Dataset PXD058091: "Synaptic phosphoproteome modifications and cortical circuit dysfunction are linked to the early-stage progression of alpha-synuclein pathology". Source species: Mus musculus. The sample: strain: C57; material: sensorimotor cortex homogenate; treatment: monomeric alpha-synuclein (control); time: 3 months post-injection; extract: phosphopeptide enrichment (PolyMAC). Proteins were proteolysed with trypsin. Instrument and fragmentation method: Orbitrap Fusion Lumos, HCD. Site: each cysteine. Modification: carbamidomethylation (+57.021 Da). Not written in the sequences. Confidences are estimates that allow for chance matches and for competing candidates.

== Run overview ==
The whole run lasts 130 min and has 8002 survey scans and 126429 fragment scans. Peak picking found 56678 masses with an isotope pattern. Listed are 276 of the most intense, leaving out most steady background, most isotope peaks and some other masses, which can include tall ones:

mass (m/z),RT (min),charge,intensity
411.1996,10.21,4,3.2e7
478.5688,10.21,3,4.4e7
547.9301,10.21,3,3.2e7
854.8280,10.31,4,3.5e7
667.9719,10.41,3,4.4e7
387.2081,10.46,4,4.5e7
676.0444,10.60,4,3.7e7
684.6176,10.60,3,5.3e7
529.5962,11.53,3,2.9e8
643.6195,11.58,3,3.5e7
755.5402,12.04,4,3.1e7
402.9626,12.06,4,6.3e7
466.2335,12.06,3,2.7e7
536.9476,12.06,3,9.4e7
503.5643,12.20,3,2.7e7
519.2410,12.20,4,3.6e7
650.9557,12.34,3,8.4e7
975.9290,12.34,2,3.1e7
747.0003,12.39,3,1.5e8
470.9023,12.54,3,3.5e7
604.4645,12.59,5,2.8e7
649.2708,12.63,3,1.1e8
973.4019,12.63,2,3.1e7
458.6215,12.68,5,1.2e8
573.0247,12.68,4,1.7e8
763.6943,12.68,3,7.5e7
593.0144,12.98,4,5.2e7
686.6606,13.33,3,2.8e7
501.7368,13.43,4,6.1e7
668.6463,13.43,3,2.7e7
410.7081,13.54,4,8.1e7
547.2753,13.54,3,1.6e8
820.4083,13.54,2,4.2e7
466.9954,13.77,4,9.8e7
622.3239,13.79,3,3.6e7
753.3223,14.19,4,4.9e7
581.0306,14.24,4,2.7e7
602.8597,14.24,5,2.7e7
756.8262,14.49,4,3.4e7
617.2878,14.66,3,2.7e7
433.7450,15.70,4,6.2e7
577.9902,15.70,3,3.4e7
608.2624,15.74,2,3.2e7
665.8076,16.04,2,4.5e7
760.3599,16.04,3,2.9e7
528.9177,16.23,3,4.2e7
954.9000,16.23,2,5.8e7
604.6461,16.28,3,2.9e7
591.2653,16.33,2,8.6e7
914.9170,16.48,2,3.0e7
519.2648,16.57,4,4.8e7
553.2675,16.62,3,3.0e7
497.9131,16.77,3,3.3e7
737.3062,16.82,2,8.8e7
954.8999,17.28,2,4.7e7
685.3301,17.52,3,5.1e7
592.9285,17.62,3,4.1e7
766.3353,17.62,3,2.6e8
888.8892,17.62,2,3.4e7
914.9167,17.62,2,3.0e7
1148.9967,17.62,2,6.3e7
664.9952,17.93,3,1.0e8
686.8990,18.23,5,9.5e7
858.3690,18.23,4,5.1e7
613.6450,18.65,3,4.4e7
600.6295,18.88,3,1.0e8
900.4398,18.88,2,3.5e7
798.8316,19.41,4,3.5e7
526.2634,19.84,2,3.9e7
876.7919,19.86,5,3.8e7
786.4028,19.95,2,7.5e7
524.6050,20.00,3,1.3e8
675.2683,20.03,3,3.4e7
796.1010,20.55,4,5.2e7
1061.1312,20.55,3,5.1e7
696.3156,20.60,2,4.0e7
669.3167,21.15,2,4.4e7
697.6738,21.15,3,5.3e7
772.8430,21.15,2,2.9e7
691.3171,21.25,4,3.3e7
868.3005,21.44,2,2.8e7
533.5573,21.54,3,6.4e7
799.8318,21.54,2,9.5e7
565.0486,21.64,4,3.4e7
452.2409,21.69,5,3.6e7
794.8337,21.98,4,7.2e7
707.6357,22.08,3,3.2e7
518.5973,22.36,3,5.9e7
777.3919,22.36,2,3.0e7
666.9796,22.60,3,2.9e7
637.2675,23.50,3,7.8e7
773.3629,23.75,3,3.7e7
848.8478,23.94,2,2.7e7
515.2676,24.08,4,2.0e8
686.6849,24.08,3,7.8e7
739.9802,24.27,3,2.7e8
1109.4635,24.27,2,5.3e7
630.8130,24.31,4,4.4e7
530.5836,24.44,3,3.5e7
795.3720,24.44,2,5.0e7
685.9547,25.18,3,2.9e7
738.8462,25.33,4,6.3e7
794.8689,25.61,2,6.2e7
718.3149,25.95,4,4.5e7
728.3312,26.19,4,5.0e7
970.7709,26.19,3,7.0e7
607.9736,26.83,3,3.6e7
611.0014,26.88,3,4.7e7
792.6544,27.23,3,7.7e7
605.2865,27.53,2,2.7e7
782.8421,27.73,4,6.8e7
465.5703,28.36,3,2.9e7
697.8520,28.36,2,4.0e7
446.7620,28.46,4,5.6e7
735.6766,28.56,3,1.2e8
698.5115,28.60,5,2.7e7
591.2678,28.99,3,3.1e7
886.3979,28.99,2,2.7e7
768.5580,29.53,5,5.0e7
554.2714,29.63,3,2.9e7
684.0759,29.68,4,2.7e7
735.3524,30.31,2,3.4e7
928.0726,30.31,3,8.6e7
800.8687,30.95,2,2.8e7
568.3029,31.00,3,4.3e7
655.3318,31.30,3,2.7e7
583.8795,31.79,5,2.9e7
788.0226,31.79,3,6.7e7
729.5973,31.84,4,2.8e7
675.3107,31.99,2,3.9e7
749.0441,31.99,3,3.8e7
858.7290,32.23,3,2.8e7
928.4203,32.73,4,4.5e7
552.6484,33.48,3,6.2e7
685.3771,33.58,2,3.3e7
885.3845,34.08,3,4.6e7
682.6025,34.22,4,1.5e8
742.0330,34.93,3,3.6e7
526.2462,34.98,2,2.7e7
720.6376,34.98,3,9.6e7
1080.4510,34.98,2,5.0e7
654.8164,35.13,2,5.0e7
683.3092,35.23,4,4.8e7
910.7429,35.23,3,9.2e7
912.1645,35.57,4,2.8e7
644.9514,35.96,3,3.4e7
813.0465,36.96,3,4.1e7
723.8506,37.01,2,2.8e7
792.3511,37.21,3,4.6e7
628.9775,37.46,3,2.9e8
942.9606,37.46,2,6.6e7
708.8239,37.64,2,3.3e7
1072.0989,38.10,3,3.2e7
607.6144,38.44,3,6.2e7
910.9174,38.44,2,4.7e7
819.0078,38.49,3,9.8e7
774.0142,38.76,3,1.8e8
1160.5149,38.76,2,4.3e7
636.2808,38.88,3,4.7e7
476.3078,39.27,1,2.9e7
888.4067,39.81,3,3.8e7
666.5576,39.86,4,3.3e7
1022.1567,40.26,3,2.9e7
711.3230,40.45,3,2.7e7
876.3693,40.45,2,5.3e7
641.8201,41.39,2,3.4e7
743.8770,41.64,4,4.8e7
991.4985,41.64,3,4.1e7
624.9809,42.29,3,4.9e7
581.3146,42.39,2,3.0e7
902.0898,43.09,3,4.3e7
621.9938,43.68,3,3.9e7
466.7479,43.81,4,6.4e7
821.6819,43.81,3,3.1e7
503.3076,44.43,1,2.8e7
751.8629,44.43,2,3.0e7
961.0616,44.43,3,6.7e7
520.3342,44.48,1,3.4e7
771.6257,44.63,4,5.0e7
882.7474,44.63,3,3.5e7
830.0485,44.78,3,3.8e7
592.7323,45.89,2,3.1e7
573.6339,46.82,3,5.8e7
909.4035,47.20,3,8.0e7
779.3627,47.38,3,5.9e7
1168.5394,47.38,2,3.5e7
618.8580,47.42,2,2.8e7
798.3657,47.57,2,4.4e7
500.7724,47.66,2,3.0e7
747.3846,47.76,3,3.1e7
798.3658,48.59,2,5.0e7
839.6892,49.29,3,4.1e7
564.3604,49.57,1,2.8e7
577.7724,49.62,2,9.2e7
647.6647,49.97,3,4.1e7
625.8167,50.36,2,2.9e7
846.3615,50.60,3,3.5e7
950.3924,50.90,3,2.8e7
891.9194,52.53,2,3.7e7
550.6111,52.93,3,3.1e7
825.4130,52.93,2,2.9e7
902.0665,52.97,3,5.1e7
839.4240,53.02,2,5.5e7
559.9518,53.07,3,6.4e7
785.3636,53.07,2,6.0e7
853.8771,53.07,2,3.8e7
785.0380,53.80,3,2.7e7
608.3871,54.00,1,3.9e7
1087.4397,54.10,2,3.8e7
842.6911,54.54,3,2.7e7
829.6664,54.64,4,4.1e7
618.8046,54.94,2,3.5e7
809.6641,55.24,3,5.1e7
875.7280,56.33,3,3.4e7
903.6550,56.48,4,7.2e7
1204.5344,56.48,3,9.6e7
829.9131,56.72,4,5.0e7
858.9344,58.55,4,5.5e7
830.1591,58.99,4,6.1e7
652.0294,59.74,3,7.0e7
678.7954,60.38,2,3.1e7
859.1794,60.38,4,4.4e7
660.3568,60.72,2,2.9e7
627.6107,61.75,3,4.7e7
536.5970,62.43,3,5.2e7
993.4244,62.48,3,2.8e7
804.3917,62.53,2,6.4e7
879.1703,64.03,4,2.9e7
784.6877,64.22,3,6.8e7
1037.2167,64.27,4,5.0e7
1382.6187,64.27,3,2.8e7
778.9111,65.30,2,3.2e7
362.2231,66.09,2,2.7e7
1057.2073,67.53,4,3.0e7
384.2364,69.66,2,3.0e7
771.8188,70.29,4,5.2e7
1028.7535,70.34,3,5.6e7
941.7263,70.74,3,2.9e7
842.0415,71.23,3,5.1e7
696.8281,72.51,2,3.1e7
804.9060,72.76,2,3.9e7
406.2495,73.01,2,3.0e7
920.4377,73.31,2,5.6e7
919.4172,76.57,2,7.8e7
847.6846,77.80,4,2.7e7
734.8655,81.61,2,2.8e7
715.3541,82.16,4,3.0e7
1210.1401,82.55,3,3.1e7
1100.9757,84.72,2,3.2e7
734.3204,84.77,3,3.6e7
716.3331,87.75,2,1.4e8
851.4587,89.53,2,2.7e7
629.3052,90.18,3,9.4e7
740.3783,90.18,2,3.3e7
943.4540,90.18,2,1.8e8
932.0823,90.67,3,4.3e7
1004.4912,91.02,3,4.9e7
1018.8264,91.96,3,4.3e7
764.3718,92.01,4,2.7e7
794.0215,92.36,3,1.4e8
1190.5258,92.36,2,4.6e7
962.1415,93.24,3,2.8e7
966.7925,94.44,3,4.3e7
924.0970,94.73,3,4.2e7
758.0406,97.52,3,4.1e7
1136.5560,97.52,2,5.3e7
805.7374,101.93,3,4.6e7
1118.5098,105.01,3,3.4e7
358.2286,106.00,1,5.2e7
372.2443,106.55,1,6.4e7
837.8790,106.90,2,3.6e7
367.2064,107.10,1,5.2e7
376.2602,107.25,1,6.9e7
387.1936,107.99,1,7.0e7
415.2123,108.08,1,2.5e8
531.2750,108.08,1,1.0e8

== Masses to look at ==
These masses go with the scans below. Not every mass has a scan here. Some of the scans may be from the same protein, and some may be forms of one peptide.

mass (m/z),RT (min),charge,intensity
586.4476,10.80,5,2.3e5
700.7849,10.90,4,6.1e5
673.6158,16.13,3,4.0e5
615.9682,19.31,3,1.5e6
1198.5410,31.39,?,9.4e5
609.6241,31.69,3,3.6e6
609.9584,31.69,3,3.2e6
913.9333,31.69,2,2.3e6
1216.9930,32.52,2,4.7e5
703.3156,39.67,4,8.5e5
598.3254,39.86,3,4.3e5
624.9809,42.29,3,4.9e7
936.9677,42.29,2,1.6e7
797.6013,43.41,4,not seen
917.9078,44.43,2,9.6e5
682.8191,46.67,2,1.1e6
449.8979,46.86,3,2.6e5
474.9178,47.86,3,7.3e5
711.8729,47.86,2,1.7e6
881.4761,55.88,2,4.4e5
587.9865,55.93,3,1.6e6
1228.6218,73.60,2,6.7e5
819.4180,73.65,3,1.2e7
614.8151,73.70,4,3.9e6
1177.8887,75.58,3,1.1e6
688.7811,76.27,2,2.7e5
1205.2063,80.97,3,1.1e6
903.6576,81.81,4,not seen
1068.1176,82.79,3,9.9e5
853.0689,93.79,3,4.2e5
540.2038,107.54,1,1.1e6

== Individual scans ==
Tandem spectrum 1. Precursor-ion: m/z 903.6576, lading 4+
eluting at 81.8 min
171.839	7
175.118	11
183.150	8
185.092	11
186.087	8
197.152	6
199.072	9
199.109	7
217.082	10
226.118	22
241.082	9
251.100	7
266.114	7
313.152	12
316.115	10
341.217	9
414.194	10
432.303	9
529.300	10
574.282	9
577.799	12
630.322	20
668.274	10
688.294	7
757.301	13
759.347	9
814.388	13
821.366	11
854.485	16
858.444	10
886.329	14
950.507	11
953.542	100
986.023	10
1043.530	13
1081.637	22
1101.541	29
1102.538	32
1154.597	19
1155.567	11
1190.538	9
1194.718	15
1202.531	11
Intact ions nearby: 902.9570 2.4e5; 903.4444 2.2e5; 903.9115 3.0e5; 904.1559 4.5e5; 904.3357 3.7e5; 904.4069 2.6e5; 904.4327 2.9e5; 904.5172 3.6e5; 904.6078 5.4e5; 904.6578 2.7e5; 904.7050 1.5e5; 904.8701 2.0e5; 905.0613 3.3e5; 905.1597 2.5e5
Candidates, best first: {"IS(+79.97)ENYSDKS(+79.97)DVENADESSSSILKPLISPAAER": 0.15, "IS(+79.97)ENYS(+79.97)DKSDVENADESSSSILKPLISPAAER": 0.15, "ISENYS(+79.97)DKS(+79.97)DVENADESSSSILKPLISPAAER": 0.10, "IS(+79.97)ENY(+79.97)SDKSDVENADESSSSILKPLISPAAER": 0.05, "none of these": 0.55}
Too few site-determining ions to place the modification firmly.
Source protein: Anion exchange protein (Slc4a4, E9Q8N8), if the peptide is right
Peak annotations for the leading candidate: 175.12: y1, 316.12: int. ADE, 630.32: y6, 950.51: y18^2, 953.54: y9, 986.02: y19^2, 1081.64: y10, 1194.72: y11

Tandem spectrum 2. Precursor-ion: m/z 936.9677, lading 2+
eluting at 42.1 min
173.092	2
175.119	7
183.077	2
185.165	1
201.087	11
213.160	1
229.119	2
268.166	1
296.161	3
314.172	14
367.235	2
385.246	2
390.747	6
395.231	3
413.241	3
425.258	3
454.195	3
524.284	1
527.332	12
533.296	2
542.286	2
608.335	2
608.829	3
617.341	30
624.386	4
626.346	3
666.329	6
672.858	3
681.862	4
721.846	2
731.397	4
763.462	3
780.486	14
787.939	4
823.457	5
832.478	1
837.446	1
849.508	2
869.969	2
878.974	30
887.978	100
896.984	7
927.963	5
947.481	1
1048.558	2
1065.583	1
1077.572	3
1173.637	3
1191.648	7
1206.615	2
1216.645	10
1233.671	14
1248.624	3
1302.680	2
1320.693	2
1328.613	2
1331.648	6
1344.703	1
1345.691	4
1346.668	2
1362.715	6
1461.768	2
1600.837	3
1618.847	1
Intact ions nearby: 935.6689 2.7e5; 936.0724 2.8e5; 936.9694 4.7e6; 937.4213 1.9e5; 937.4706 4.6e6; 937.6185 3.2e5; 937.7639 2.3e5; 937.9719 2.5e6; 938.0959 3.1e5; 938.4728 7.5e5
Candidates, best first: {"EALVEPASES(+79.97)PRPALAR": 0.99}
Source protein: Na(+)/H(+) exchange regulatory cofactor NHE-RF1 (Nherf1, P70441)
Peak annotations: 173.09: a2, 175.12: y1, 183.08: b2-H2O, 185.17: int. LV-CO, 201.09: b2, 213.16: int. LV, 229.12: int. VE, 296.16: b3-H2O, 314.17: b3, 385.25: a4, 395.23: b4-H2O, 413.24: b4, 425.26: y8-H3PO4^2, 527.33: y5, 533.30: y10-H3PO4^2, 542.29: b5, 617.34: y12-H3PO4^2, 666.33: y12^2, 681.86: y13-H3PO4^2, 721.85: y13-H2O^2, 731.40: y14-H3PO4^2, 763.46: y7-NH3, 780.49: y7, 787.94: y15-H3PO4^2, 823.46: y16-H3PO4^2, 849.51: y8-H3PO4, 887.98: prec-H3PO4^2, 927.96: prec-H2O^2, 947.48: y8, 1065.58: y10-H3PO4, 1233.67: y12-H3PO4, 1248.62: b12-H3PO4, 1331.65: y12, 1345.69: b13-H3PO4, 1362.72: y13-H3PO4, 1600.84: b16-H3PO4

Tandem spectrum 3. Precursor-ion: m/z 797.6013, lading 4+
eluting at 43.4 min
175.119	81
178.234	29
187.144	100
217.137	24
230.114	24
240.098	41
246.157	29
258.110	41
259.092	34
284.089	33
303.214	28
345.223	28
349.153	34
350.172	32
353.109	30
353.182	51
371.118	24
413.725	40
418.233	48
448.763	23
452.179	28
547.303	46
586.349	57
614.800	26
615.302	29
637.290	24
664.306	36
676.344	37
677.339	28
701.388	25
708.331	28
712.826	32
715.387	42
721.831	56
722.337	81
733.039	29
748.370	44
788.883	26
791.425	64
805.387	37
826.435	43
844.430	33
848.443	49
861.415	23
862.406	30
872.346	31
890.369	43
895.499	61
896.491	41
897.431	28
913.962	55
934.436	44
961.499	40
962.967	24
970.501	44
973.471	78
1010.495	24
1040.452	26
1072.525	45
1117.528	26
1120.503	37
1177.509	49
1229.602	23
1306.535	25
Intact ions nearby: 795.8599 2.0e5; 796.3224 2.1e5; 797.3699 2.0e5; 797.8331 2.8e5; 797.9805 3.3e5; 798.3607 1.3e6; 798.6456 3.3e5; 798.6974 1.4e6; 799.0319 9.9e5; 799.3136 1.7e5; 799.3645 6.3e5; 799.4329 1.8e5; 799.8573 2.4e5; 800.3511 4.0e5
Candidates, best first: {"LMKPPS(+79.97)PEHQSPDTQQEGGEEEEAMVAR": 0.60, "LMKPPSPEHQS(+79.97)PDTQQEGGEEEEAMVAR": 0.25, "none of these": 0.15}
Too few site-determining ions to place the modification firmly.
Source protein: ATPase MORC2A (Morc2a, Q69ZX6)
Peak annotations for the leading candidate: 175.12: y1, 217.14: a2, 246.16: y2, 345.22: y3, 547.30: y5, 676.34: y6, 805.39: y7, 934.44: y8, 1120.50: y10, 1177.51: y11, 1306.54: y12

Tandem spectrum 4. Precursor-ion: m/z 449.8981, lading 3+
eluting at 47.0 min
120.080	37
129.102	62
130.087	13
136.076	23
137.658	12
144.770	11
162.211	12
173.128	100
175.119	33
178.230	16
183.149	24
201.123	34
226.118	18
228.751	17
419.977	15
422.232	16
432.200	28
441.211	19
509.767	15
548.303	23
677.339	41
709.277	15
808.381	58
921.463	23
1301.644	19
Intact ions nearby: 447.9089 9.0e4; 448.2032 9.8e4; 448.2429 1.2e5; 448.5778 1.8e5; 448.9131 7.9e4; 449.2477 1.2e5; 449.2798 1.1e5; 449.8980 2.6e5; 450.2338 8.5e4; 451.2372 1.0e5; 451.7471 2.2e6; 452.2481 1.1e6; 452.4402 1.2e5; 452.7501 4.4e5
Candidates, best first: {"SLEPLMEMNKR": 0.99}
Source protein: Disks large homolog 2 (Dlg2, Q91XM9)
Peak annotations: 173.13: a2, 175.12: y1, 201.12: b2, 509.77: y8^2, 677.34: y5, 808.38: y6, 921.46: y7

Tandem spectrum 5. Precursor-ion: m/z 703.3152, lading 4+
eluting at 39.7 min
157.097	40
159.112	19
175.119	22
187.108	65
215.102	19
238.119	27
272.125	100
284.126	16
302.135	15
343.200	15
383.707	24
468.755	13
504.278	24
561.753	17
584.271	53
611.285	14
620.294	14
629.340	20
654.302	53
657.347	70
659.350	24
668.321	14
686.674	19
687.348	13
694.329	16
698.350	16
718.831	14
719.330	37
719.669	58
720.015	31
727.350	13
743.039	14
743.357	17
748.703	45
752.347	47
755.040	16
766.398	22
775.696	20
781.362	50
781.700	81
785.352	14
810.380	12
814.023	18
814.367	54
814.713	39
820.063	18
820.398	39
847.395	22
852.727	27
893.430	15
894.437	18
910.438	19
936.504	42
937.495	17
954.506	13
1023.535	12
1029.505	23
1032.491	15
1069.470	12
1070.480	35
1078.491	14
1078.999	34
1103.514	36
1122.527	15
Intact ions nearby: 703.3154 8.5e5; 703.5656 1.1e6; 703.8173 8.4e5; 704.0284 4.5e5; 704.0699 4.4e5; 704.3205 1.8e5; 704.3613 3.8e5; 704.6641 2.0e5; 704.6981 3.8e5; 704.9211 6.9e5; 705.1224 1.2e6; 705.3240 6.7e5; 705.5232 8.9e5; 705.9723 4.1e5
Candidates, best first: {"GVDVSVGSQHEDRKDS(+79.97)PIS(+79.97)PHFTR": 0.50, "GVDVSVGS(+79.97)QHEDRKDSPIS(+79.97)PHFTR": 0.30, "GVDVS(+79.97)VGSQHEDRKDSPIS(+79.97)PHFTR": 0.05}
Too few site-determining ions to place the modification firmly.
Source protein: Lipopolysaccharide-responsive and beige-like anchor protein (Lrba, Q9ESE1)
Peak annotations for the leading candidate: 157.10: b2, 175.12: y1, 272.13: b3, 284.13: int. DVS-H2O, 302.14: int. DVS, 343.20: int. VSVG, 468.76: y8-H3PO4^2, 657.35: y5, 814.02: y20^3, 936.50: y8-H3PO4

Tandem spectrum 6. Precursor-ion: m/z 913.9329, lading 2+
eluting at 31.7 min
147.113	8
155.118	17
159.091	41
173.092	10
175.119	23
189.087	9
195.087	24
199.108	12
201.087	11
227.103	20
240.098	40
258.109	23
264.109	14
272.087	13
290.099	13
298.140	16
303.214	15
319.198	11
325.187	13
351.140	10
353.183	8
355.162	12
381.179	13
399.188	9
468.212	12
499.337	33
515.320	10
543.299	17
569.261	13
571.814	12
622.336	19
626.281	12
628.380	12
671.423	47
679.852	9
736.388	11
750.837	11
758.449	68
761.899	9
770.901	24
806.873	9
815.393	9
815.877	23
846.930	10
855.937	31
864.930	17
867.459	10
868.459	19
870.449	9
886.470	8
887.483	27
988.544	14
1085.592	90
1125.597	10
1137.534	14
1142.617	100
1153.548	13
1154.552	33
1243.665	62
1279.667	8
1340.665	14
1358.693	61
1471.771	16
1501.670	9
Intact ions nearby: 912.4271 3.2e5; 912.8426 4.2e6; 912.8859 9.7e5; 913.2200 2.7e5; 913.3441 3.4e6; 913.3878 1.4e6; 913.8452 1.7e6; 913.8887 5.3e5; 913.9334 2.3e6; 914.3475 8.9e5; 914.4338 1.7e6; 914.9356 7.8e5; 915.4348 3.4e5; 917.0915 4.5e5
Candidates, best first: {"STS(+79.97)IDTGPTESPASLKR": 0.98}
Source protein: Intersectin-1 (Itsn1, Q9Z0R4)
Peak annotations: 175.12: y1, 189.09: b2, 199.11: int. PT, 258.11: b3-H3PO4, 303.21: y2, 543.30: y10^2, 571.81: y11^2, 622.34: y12^2, 671.42: y6, 679.85: y13^2, 736.39: y14^2, 758.45: y7, 770.90: y15-H3PO4^2, 864.93: prec-H3PO4^2, 887.48: y8, 988.54: y9, 1085.59: y10, 1125.60: y11-NH3, 1142.62: y11, 1243.67: y12, 1340.67: y13-H2O, 1358.69: y13, 1471.77: y14

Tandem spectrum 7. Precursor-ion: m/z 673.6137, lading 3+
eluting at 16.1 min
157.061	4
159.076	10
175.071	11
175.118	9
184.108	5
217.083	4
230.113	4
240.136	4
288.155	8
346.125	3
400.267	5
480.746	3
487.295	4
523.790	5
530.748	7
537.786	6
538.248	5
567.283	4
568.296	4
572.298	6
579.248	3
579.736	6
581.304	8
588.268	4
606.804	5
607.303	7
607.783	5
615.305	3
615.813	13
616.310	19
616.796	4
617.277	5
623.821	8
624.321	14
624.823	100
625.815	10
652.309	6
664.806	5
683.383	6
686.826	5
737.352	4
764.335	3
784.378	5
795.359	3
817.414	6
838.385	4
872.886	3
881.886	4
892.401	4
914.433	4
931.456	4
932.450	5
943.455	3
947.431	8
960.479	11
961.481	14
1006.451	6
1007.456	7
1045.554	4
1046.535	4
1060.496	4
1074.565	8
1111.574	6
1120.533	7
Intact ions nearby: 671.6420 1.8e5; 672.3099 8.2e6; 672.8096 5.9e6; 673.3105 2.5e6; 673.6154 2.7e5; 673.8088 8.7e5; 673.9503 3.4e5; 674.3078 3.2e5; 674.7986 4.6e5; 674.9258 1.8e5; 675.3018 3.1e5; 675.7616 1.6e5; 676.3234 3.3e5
Candidates, best first: {"SASS(+79.97)DTSEELN(+0.98)SQDSPKR": 0.75, "none of these": 0.25}
Source protein: Na(+)/H(+) exchange regulatory cofactor NHE-RF1 (Nherf1, P70441), if the peptide is right
Peak annotations: 159.08: b2, 175.12: y1, 400.27: y3, 487.30: y4, 652.31: y11^2, 686.83: y12-H2O^2, 817.41: y7, 881.89: y16-H3PO4^2, 914.43: y8-H2O

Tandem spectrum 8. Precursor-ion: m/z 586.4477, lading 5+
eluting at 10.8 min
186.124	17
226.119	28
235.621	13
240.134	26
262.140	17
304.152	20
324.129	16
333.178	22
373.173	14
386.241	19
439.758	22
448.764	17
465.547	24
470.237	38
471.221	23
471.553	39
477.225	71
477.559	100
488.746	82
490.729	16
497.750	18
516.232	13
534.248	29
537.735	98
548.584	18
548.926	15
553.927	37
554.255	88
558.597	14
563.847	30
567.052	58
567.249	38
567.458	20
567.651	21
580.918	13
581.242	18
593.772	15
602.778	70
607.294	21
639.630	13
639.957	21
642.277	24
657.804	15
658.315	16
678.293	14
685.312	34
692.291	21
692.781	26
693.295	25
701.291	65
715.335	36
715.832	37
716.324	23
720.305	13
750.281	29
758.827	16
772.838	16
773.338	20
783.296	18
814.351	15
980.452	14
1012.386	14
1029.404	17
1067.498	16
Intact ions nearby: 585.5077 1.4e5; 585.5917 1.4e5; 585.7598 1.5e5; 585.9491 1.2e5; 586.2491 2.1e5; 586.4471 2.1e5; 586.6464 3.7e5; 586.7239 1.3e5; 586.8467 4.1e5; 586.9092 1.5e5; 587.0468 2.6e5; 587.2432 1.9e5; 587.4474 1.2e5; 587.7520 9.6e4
Candidates, best first: {"KGS(+79.97)LDSDNDDEKDPQHSSNATHHADK": 0.60, "KGSLDS(+79.97)DNDDEKDPQHSSNATHHADK": 0.35}
Too few site-determining ions to place the modification firmly.
Source protein: Anion exchange protein (Slc4a4, E9Q8N8)
Peak annotations for the leading candidate: 186.12: b2, 235.62: y4^2, 262.14: y2, 304.15: y5^2, 324.13: int. HAD, 333.18: y3, 373.17: int. DEK, 470.24: y4, 477.23: y13^3, 477.56: y13^3 M+1, 490.73: y9^2, 534.25: y10^2, 581.24: b5, 593.77: y11-H2O^2, 602.78: y11^2, 607.29: y5, 639.63: y17^3, 657.80: y12-H2O^2, 685.31: b7-H3PO4, 701.29: b13-H3PO4^2, 715.34: y13^2, 715.83: y13^2 M+1, 750.28: b13^2, 772.84: y14^2, 773.34: y14^2 M+1, 783.30: b7, 980.45: y9, 1029.40: b10-H3PO4, 1067.50: y10

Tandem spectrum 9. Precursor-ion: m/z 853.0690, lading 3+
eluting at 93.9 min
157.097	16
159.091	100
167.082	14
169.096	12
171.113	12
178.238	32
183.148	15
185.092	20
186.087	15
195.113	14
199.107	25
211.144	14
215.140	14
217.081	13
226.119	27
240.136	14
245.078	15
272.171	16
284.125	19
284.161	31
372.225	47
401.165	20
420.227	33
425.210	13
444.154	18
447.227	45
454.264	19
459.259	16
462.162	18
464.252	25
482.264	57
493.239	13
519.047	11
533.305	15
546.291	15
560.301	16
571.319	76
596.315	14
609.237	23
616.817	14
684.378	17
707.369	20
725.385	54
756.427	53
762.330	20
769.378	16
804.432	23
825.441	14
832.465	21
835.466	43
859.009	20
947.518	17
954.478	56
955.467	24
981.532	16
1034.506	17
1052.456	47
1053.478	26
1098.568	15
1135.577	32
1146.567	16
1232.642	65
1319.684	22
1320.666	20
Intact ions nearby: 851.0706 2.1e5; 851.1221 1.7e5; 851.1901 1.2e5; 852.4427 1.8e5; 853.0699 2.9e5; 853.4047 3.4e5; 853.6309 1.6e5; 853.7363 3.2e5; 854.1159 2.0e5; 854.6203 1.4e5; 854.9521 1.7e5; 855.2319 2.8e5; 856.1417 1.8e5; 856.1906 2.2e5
Candidates, best first: {"RLSNAS(+79.97)ASGQWSPTSDWILSWK": 0.40, "RLSNASAS(+79.97)GQWSPTSDWILSWK": 0.30, "RLS(+79.97)NASASGQWSPTSDWILSWK": 0.15}
Too few site-determining ions to place the modification firmly.
Source protein: Protein HID1 (Hid1, Q8R1F6)
Peak annotations for the leading candidate: 159.09: imm(W), 401.17: int. PTSD, 420.23: y3, 533.31: y4, 616.82: y10^2, 762.33: b14^2, 832.47: y6, 954.48: b10-H3PO4, 1052.46: b10, 1135.58: y9, 1232.64: y10, 1319.68: y11

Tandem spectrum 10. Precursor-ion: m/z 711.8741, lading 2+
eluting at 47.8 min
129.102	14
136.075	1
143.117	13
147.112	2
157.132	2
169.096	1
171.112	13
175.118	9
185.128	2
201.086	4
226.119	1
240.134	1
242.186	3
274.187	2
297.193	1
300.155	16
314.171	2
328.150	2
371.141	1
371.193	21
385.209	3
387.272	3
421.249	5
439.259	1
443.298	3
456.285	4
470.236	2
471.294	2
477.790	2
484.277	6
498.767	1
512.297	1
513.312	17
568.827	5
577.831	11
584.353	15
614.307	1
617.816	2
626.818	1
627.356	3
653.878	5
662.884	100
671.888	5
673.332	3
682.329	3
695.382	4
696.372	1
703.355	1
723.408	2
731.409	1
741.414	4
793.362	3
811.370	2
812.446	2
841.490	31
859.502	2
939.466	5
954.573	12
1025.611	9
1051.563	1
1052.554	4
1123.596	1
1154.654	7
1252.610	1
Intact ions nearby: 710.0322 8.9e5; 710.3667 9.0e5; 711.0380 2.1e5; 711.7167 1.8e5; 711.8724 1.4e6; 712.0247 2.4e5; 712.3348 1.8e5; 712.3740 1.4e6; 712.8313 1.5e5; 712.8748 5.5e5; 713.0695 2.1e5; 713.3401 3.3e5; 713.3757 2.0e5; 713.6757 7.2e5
Candidates, best first: {"AVEALKEAGS(+79.97)IVR": 0.99}
Source protein: Disks large homolog 2 (Dlg2, Q91XM9) (or a close relative)
Peak annotations: 143.12: a2, 157.13: int. AL-CO, 171.11: b2, 175.12: y1, 185.13: int. AL, 201.09: int. EA, 242.19: int. LK, 274.19: y2, 300.16: b3, 314.17: int. EAL, 371.19: b4, 387.27: y3, 421.25: y8-H3PO4^2, 470.24: y8^2, 477.79: y9-H3PO4^2, 484.28: b5, 513.31: y5-H3PO4, 577.83: y11-H3PO4^2, 584.35: y6-H3PO4, 617.82: y11-H2O^2, 626.82: y11^2, 662.88: prec-H3PO4^2, 682.33: y6, 703.36: prec-NH3^2, 723.41: b7-H2O, 741.41: b7, 793.36: y7-H2O, 811.37: y7, 812.45: b8, 841.49: y8-H3PO4, 939.47: y8, 954.57: y9-H3PO4, 1025.61: y10-H3PO4, 1052.55: y9, 1123.60: y10, 1154.65: y11-H3PO4

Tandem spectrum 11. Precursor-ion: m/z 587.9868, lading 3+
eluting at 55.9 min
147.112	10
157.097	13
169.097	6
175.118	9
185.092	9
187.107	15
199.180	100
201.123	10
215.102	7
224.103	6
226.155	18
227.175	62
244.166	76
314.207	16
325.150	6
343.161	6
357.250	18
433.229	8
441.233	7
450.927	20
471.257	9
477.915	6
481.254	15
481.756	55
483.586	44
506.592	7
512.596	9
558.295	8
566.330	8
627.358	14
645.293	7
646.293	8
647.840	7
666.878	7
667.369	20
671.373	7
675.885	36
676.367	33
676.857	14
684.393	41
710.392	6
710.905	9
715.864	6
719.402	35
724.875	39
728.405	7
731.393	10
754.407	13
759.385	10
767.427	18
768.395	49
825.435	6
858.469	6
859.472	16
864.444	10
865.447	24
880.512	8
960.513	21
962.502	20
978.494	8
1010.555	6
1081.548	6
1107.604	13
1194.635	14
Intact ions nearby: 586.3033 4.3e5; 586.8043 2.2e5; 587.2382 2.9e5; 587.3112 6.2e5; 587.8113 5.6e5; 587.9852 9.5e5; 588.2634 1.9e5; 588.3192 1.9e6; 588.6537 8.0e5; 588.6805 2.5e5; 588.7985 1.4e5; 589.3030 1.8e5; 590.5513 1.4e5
Candidates, best first: {"LLSPGTSKIT(+79.97)PTELPK": 0.98}
Source protein: Intersectin-1 (Itsn1, Q9Z0R4)
Peak annotations: 147.11: y1, 157.10: int. SP-CO, 185.09: int. SP, 199.18: a2, 201.12: int. LS, 226.16: y2-H2O, 227.18: b2, 244.17: y2, 314.21: b3, 343.16: int. SPGT, 357.25: y3, 441.23: int. PTEL, 471.26: int. PGTSK, 483.59: y13^3, 512.60: y14^3, 627.36: y12-H3PO4^2, 647.84: y11^2, 667.37: y6-NH3, 675.89: y13-H3PO4^2, 684.39: y6, 710.91: b14-H3PO4^2, 715.86: y13-H2O^2, 719.40: y14-H3PO4^2, 724.88: y13^2, 759.39: y14-H2O^2, 767.43: b8-NH3, 768.40: y14^2, 880.51: b9-NH3, 978.49: y8

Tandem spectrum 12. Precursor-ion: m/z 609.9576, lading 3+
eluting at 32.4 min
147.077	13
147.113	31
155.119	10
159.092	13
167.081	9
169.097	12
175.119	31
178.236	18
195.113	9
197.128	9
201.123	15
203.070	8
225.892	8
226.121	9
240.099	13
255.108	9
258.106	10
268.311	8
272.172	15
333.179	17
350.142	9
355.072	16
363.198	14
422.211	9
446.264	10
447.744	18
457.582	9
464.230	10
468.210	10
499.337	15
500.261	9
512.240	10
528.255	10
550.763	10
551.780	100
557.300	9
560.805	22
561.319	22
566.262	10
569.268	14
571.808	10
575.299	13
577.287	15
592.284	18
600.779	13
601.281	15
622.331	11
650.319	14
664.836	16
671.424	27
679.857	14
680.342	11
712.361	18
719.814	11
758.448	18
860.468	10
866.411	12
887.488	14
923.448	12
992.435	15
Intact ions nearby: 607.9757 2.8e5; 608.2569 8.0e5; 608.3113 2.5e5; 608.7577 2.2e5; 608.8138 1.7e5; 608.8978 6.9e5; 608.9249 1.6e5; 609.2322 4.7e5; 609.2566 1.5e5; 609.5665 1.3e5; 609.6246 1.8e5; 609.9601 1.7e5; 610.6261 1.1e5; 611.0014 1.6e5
Candidates, best first: {"S(+79.97)TSIDTGPTESPASLKR selected as M+1": 0.35, "STS(+79.97)IDTGPTESPASLKR selected as M+1": 0.30, "ST(+79.97)SIDTGPTESPASLKR selected as M+1": 0.30}
Too few site-determining ions to place the modification firmly.
Source protein: Intersectin-1 (Itsn1, Q9Z0R4)
Peak annotations for the leading candidate: 175.12: y1, 258.11: b3-H3PO4, 571.81: y11^2, 622.33: y12^2, 671.42: y6, 679.86: y13^2, 758.45: y7, 887.49: y8

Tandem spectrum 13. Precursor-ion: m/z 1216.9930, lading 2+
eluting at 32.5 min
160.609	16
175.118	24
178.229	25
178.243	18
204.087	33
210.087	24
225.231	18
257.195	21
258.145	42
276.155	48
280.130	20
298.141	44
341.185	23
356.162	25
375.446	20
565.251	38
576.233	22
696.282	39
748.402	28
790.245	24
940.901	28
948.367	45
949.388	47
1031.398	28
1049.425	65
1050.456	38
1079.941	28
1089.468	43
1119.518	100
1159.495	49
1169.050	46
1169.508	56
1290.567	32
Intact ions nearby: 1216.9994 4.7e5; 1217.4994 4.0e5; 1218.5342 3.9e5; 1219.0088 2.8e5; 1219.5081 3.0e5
Candidates, best first: {"AS(+79.97)SIDSASNTELQTHDMSSDEK": 0.25, "ASS(+79.97)IDSASNTELQTHDMSSDEK": 0.20, "ASSIDS(+79.97)ASNTELQTHDMSSDEK": 0.20, "ASSIDSAS(+79.97)NTELQTHDMSSDEK": 0.15, "none of these": 0.20}
Too few site-determining ions to place the modification firmly.
Source protein: Lipopolysaccharide-responsive and beige-like anchor protein (Lrba, Q9ESE1), if the peptide is right
Peak annotations for the leading candidate: 258.15: y2-H2O, 276.16: y2, 341.19: b4-H3PO4, 565.25: y5, 696.28: y6, 948.37: y8, 1031.40: y9-H2O, 1049.43: y9, 1089.47: y20-NH3^2, 1290.57: y11

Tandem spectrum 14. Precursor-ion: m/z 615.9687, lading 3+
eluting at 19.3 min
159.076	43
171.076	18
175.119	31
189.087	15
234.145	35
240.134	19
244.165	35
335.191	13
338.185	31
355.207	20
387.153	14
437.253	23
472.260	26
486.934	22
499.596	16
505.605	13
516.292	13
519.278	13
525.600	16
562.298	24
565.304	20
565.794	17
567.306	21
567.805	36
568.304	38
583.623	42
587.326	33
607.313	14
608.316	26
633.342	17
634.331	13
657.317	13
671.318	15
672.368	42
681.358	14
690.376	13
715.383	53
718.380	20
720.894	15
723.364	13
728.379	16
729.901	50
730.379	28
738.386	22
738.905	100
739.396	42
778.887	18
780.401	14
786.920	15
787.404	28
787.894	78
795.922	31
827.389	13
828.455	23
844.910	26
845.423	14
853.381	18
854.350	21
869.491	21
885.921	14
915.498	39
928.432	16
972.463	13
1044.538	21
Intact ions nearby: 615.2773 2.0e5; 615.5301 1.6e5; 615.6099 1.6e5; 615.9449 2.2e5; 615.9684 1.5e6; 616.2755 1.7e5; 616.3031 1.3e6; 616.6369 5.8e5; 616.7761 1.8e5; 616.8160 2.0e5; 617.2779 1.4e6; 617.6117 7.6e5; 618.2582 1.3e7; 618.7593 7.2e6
Candidates, best first: {"SANPTRPSS(+79.97)PVTSHISK": 0.70, "SANPTRPS(+79.97)SPVTSHISK": 0.10, "none of these": 0.20}
Too few site-determining ions to place the modification firmly.
Source protein: Ubiquitin carboxyl-terminal hydrolase BAP1 (Bap1, Q99PU7)
Peak annotations for the leading candidate: 159.08: b2, 234.15: y2, 672.37: y6, 778.89: y14-NH3^2, 787.40: y14^2

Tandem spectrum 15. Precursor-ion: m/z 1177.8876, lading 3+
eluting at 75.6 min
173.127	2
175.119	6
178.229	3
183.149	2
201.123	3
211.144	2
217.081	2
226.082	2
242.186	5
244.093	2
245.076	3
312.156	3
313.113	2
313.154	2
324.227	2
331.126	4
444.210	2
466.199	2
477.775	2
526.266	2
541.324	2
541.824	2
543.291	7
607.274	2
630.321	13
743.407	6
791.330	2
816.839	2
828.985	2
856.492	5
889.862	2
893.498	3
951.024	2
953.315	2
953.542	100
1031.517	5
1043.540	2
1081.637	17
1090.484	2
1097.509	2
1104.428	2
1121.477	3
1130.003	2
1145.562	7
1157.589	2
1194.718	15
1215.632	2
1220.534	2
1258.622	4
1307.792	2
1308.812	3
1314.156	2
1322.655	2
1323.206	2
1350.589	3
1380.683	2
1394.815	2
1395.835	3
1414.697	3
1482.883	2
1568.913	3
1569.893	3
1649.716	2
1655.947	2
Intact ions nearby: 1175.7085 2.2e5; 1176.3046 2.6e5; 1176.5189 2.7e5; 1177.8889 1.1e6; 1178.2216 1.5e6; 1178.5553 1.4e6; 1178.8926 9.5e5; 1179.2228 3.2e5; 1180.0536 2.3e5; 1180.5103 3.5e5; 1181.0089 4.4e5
Candidates, best first: {"ISENYS(+79.97)DKSDVENADESSSSILKPLISPAAER": 0.70, "ISENYSDKS(+79.97)DVENADESSSSILKPLISPAAER": 0.30}
Too few site-determining ions to place the modification firmly.
Source protein: Anion exchange protein (Slc4a4, E9Q8N8)
Peak annotations for the leading candidate: 173.13: a2, 175.12: y1, 183.15: int. PL-CO, 201.12: b2, 211.14: int. PL, 217.08: int. SE, 226.08: int. EN-H2O, 242.19: int. LK, 244.09: int. EN, 245.08: int. DE, 312.16: b3-H2O, 313.11: int. SEN-H2O, 324.23: int. PLI, 331.13: int. SEN, 444.21: b4, 526.27: y5-NH3, 541.32: y10^2, 541.82: y10^2 M+1, 543.29: y5, 607.27: b5, 630.32: y6, 743.41: y7, 791.33: b7-H3PO4, 816.84: b14^2, 856.49: y8, 889.86: b16-H3PO4^2, 953.54: y9, 1081.64: y10, 1104.43: b9, 1121.48: b10-H3PO4, 1194.72: y11, 1220.53: b11-H3PO4, 1307.79: y12, 1568.91: y15, 1649.72: b15-H3PO4, 1655.95: y16

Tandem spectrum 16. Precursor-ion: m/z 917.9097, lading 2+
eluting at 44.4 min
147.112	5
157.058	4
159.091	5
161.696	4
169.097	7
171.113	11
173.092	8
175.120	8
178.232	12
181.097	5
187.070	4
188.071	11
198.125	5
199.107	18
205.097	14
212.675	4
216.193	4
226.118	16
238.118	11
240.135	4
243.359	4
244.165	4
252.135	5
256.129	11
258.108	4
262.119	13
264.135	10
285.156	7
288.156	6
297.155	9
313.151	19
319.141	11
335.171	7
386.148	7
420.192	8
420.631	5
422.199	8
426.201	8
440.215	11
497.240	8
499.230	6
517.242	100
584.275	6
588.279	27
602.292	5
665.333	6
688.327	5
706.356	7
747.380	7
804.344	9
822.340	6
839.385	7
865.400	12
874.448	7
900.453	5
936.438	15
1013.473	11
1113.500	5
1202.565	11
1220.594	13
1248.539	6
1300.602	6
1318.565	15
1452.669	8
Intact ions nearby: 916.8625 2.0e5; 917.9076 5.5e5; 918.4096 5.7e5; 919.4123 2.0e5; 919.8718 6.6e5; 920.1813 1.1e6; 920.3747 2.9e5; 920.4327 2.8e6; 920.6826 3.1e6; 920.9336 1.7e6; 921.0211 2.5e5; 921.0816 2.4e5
Candidates, best first: {"KSS(+79.97)PPASSPQAEAPTGGW": 0.40, "KS(+79.97)SPPASSPQAEAPTGGW": 0.25, "KSSPPASS(+79.97)PQAEAPTGGW": 0.15, "KSSPPAS(+79.97)SPQAEAPTGGW": 0.05}
Too few site-determining ions to place the modification firmly.
Source protein: G protein-coupled receptor kinase (GRK6, O70296)
Peak annotations for the leading candidate: 159.09: imm(W), 169.10: int. PA, 198.13: b2-H2O, 199.11: b2-NH3, 205.10: y1, 226.12: int. PQ, 238.12: int. PAS-H2O, 256.13: int. PAS, 262.12: y2, 285.16: b3-H3PO4, 297.16: int. PQA, 313.15: int. SPQ, 319.14: y3, 420.19: y4, 426.20: int. PQAE, 440.22: int. PPASS, 499.23: y5-H2O, 517.24: y5, 588.28: y6, 822.34: b8, 1013.47: y10, 1220.59: b13-H3PO4, 1318.57: b13, 1452.67: y15

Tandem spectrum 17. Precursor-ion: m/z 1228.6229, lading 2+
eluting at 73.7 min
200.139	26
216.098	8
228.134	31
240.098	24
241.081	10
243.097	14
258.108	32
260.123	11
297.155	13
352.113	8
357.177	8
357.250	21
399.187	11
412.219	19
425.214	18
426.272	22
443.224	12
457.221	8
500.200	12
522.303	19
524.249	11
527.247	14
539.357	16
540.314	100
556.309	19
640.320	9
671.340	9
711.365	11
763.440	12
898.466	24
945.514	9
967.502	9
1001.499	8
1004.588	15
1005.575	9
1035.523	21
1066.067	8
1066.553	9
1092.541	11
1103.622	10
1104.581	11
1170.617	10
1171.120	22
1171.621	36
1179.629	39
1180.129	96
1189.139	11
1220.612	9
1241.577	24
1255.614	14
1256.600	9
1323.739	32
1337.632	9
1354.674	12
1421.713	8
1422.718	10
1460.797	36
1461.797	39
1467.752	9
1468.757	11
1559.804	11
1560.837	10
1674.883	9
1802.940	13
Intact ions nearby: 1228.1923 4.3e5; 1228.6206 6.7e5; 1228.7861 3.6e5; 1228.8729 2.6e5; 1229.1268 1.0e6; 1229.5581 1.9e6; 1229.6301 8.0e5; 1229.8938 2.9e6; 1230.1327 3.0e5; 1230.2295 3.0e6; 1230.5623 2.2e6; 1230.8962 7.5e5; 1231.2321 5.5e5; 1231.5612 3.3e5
Candidates, best first: {"NLSQIENVHGYVLQSHIS(+79.97)PLK": 0.99}
Source protein: Disks large homolog 2 (Dlg2, Q91XM9)
Peak annotations: 200.14: a2, 216.10: int. SQ, 228.13: b2, 297.16: b3-H2O, 357.18: int. IEN, 357.25: y3, 425.21: b4-H2O, 426.27: y4-H3PO4, 443.22: b4, 457.22: int. VHGY, 524.25: y4, 539.36: y5-H3PO4, 556.31: b5, 711.37: y12^2, 763.44: y7-H3PO4, 898.47: b8, 1001.50: b18-H3PO4^2, 1004.59: y9-H3PO4, 1035.52: b9, 1066.07: y19-H3PO4^2, 1092.54: b10, 1179.63: prec-H3PO4^2, 1180.13: prec-H3PO4^2 M+1, 1255.61: b11, 1323.74: y12-H3PO4, 1337.63: b12-NH3, 1354.67: b12, 1421.71: y12, 1422.72: y12 M+1, 1460.80: y13-H3PO4, 1461.80: y13-H3PO4 M+1, 1467.75: b13, 1468.76: b13 M+1, 1802.94: y16-H3PO4

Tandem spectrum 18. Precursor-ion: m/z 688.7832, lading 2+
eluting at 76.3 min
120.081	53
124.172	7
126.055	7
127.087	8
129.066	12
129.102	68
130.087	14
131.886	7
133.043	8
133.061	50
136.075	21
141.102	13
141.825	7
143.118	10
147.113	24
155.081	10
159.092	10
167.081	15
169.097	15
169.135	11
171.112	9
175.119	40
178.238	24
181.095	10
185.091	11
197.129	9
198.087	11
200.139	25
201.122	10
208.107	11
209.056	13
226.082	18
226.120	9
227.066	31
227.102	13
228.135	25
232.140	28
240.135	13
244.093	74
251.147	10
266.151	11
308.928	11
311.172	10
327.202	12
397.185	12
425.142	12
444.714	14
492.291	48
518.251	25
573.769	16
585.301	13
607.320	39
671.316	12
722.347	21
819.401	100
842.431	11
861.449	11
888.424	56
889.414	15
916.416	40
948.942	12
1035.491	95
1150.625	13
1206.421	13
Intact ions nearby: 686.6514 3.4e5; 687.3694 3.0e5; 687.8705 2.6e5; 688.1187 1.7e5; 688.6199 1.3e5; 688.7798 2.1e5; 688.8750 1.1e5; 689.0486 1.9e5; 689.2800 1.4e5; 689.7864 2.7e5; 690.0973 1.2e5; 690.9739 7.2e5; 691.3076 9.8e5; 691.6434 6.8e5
Candidates, best first: {"DQFS(+79.97)PDDFLGR": 0.99}
Source protein: Intersectin-1 (Itsn1, Q9Z0R4) (or a close relative)
Peak annotations: 120.08: imm(F), 143.12: int. LG-CO, 171.11: int. LG, 175.12: y1, 226.08: b2-H2O, 227.07: b2-NH3, 232.14: y2, 244.09: b2, 444.71: y8-H3PO4^2, 492.29: y4, 518.25: y9-H3PO4^2, 607.32: y5, 722.35: y6, 819.40: y7, 888.42: y8-H3PO4, 1035.49: y9-H3PO4

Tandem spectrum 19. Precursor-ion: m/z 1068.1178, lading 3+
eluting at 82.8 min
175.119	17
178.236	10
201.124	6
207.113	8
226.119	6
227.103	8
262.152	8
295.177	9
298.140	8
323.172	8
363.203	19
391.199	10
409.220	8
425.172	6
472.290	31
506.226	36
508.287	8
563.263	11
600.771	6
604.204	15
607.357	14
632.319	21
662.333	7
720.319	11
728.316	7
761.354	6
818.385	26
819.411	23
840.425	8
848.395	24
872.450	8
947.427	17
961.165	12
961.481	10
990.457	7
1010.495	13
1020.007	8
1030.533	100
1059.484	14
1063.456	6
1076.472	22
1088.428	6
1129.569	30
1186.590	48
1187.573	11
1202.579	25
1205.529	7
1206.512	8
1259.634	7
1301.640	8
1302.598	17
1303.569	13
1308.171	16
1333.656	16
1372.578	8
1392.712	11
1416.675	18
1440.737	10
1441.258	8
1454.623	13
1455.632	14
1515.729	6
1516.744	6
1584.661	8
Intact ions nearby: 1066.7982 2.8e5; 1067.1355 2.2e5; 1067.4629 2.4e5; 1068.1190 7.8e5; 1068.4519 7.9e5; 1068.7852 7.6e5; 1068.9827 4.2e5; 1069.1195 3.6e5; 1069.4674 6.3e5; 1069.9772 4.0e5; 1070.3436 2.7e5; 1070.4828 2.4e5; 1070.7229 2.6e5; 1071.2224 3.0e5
Candidates, best first: {"ISSESFSSLSSDYLETS(+79.97)PEEEGECPLSR": 0.25, "ISS(+79.97)ESFSSLSSDYLETSPEEEGECPLSR": 0.15, "ISSES(+79.97)FSSLSSDYLETSPEEEGECPLSR": 0.15, "ISSESFSSLSSDYLET(+79.97)SPEEEGECPLSR": 0.10, "none of these": 0.35}
Too few site-determining ions to place the modification firmly.
Source protein: Guanylate cyclase soluble subunit alpha-2 (Gucy1a2, F8VQK3), if the peptide is right
Peak annotations for the leading candidate: 175.12: y1, 201.12: b2, 262.15: y2, 472.29: y4, 632.32: y5, 720.32: b7-H2O, 818.39: y7, 947.43: y8, 1076.47: y9

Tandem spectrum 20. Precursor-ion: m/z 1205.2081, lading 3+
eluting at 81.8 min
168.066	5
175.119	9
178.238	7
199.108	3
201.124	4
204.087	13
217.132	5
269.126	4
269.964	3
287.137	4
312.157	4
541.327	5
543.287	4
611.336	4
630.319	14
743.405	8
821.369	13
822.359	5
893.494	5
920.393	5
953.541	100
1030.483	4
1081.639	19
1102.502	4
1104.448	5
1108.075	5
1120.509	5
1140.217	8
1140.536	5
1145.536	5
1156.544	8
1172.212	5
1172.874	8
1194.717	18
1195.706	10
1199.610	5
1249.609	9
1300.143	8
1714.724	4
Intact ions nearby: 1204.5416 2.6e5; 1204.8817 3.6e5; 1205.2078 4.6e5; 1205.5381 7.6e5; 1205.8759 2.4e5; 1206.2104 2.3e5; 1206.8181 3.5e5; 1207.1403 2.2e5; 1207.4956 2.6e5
Candidates, best first: not identified

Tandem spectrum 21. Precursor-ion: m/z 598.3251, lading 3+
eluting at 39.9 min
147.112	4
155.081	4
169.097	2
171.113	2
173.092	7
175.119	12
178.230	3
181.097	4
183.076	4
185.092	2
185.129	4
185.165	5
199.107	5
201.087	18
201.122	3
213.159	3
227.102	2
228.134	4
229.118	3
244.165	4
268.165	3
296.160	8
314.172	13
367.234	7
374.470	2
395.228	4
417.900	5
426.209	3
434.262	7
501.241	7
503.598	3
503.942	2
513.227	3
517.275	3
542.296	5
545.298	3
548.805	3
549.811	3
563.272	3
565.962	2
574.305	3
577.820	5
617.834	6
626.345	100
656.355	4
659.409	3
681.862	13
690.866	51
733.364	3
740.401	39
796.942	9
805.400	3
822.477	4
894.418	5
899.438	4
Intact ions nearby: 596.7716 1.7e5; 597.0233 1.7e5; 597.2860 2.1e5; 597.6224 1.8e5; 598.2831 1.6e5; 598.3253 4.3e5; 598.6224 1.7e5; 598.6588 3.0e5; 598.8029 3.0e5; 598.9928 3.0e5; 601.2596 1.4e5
Against scan 2, this peptide measures about 79.97 Da lighter. Recurring here: scan 2's b2, b3 and y1. Shifted by that mass, divided by the ion's charge: that scan's y12^2 to 626.35.
Candidates, best first: {"EALVEPASESPRPALAR": 0.99}
Source protein: Na(+)/H(+) exchange regulatory cofactor NHE-RF1 (Nherf1, P70441)
Peak annotations: 169.10: int. PA, 173.09: a2, 175.12: y1, 183.08: b2-H2O, 185.09: int. SP, 185.13: int. AL, 185.17: int. LV-CO, 199.11: int. EP-CO, 201.09: b2, 201.12: int. VE-CO, 213.16: int. LV, 227.10: int. EP, 229.12: int. VE, 296.16: b3-H2O, 314.17: b3, 395.23: b4-H2O, 434.26: y8^2, 542.30: y10^2, 577.82: y11^2, 617.83: y12-NH3^2, 626.35: y12^2, 681.86: y13-H2O^2, 690.87: y13^2, 740.40: y14^2, 796.94: y15^2

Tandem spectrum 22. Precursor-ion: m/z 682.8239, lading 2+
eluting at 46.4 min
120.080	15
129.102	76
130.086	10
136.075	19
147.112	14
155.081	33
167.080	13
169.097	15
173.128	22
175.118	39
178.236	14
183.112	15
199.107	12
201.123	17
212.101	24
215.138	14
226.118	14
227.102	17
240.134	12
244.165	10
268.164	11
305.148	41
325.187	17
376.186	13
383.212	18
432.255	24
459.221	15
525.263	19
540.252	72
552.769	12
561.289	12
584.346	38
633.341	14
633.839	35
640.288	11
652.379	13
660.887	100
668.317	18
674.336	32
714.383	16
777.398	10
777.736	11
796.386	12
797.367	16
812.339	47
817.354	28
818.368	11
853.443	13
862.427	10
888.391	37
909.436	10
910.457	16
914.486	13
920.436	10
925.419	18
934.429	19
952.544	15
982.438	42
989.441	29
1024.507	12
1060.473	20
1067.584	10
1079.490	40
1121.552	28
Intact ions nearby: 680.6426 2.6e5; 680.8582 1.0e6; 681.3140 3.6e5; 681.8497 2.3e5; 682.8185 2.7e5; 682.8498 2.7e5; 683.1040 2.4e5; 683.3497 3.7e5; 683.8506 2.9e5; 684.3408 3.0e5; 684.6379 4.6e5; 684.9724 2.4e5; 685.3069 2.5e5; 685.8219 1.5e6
Candidates, best first: {"GDIPGLGDDGYGTK": 0.99}
Source protein: Disks large homolog 2 (Dlg2, Q91XM9)
Peak annotations: 129.10: y1-H2O, 130.09: y1-NH3, 136.08: imm(Y), 147.11: y1, 268.16: int. IPG, 325.19: int. PGLG, 525.26: y5, 540.25: y11^2, 640.29: y6, 812.34: y8, 925.42: y9, 982.44: y10, 1079.49: y11

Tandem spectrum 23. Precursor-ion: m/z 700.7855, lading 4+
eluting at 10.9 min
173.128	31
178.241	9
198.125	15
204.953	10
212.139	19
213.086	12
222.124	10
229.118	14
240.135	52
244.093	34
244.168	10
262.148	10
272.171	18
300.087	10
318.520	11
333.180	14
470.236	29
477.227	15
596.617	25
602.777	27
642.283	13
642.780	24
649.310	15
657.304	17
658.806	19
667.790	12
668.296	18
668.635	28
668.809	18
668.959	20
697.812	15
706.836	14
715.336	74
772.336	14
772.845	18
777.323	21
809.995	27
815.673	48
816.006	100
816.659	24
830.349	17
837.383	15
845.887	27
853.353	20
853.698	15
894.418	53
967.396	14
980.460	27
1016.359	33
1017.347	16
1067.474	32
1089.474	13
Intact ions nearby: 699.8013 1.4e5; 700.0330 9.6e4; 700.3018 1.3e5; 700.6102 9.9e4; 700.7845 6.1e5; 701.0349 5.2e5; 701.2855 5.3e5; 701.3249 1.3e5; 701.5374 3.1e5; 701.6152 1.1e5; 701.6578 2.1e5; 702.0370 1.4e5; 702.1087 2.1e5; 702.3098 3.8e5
Candidates, best first: {"GS(+79.97)LDSDNDDEKDPQHSSNATHHADK": 0.55, "GSLDS(+79.97)DNDDEKDPQHSSNATHHADK": 0.35}
Too few site-determining ions to place the modification firmly.
Source protein: Anion exchange protein (Slc4a4, E9Q8N8)
Peak annotations for the leading candidate: 240.14: b3-H3PO4, 333.18: y3, 470.24: y4, 477.23: y13^3, 602.78: y11^2, 715.34: y13^2, 772.85: y14^2, 980.46: y9, 1067.47: y10

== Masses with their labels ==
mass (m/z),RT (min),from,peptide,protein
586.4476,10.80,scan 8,KGS(+79.97)LDSDNDDEKDPQHSSNATHHADK (site uncertain),Slc4a4
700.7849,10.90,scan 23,GS(+79.97)LDSDNDDEKDPQHSSNATHHADK (site uncertain),Slc4a4
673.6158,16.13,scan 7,SASS(+79.97)DTSEELN(+0.98)SQDSPKR (uncertain),"Nherf1, if the peptide is right"
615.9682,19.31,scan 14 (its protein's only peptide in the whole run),SANPTRPSS(+79.97)PVTSHISK (site uncertain),Bap1 (rests on one peptide)
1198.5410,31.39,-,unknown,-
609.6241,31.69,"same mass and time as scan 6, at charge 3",STS(+79.97)IDTGPTESPASLKR,Itsn1
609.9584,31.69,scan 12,S(+79.97)TSIDTGPTESPASLKR selected as M+1 (site uncertain),Itsn1
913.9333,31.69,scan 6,STS(+79.97)IDTGPTESPASLKR,Itsn1
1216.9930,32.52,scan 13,AS(+79.97)SIDSASNTELQTHDMSSDEK (only a guess),"Lrba, if the peptide is right"
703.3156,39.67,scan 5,GVDVSVGSQHEDRKDS(+79.97)PIS(+79.97)PHFTR (site uncertain),Lrba
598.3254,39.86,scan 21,EALVEPASESPRPALAR,Nherf1
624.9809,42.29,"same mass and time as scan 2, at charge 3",EALVEPASES(+79.97)PRPALAR,Nherf1
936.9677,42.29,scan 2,EALVEPASES(+79.97)PRPALAR,Nherf1
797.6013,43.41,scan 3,LMKPPS(+79.97)PEHQSPDTQQEGGEEEEAMVAR (site uncertain),Morc2a
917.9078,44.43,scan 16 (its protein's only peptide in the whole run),KSS(+79.97)PPASSPQAEAPTGGW (site uncertain),GRK6 (rests on one peptide)
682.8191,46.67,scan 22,GDIPGLGDDGYGTK,Dlg2
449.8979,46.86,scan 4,SLEPLMEMNKR,Dlg2
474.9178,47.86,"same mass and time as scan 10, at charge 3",AVEALKEAGS(+79.97)IVR,Dlg2 (or a close relative)
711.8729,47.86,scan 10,AVEALKEAGS(+79.97)IVR,Dlg2 (or a close relative)
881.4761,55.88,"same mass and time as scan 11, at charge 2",LLSPGTSKIT(+79.97)PTELPK,Itsn1
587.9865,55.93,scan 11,LLSPGTSKIT(+79.97)PTELPK,Itsn1
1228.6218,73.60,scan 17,NLSQIENVHGYVLQSHIS(+79.97)PLK,Dlg2
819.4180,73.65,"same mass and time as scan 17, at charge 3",NLSQIENVHGYVLQSHIS(+79.97)PLK,Dlg2
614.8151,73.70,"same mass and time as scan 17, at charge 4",NLSQIENVHGYVLQSHIS(+79.97)PLK,Dlg2
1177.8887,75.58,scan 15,ISENYS(+79.97)DKSDVENADESSSSILKPLISPAAER (site uncertain),Slc4a4
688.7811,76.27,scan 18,DQFS(+79.97)PDDFLGR,Itsn1 (or a close relative)
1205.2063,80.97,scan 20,unknown,-
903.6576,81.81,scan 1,IS(+79.97)ENYSDKS(+79.97)DVENADESSSSILKPLISPAAER (only a guess),"Slc4a4, if the peptide is right"
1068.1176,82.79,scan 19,ISSESFSSLSSDYLETS(+79.97)PEEEGECPLSR (only a guess),"Gucy1a2, if the peptide is right"
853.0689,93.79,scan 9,RLSNAS(+79.97)ASGQWSPTSDWILSWK (site uncertain),Hid1
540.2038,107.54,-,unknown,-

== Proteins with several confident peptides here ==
- Scans 4, 10, 17 and 22: 4 peptides of Disks large homolog 2 (Dlg2, Q91XM9). These scans cover residues 48-68, 166-178, 626-639 and 782-792 of its 852 residues. 1 of the peptides could also come from a close relative.
- Scans 6, 11, 12 and 18: 3 peptides of Intersectin-1 (Itsn1, Q9Z0R4). These scans cover residues 969-985, 1128-1143 and 1660-1670 of its 1714 residues. 1 of the peptides could also come from a close relative.
- Scans 8, 15 and 23: 3 peptides of Anion exchange protein (Slc4a4, E9Q8N8). These scans cover residues 60-91 and 1024-1049 of its 1094 residues. Scan 1 may belong here too.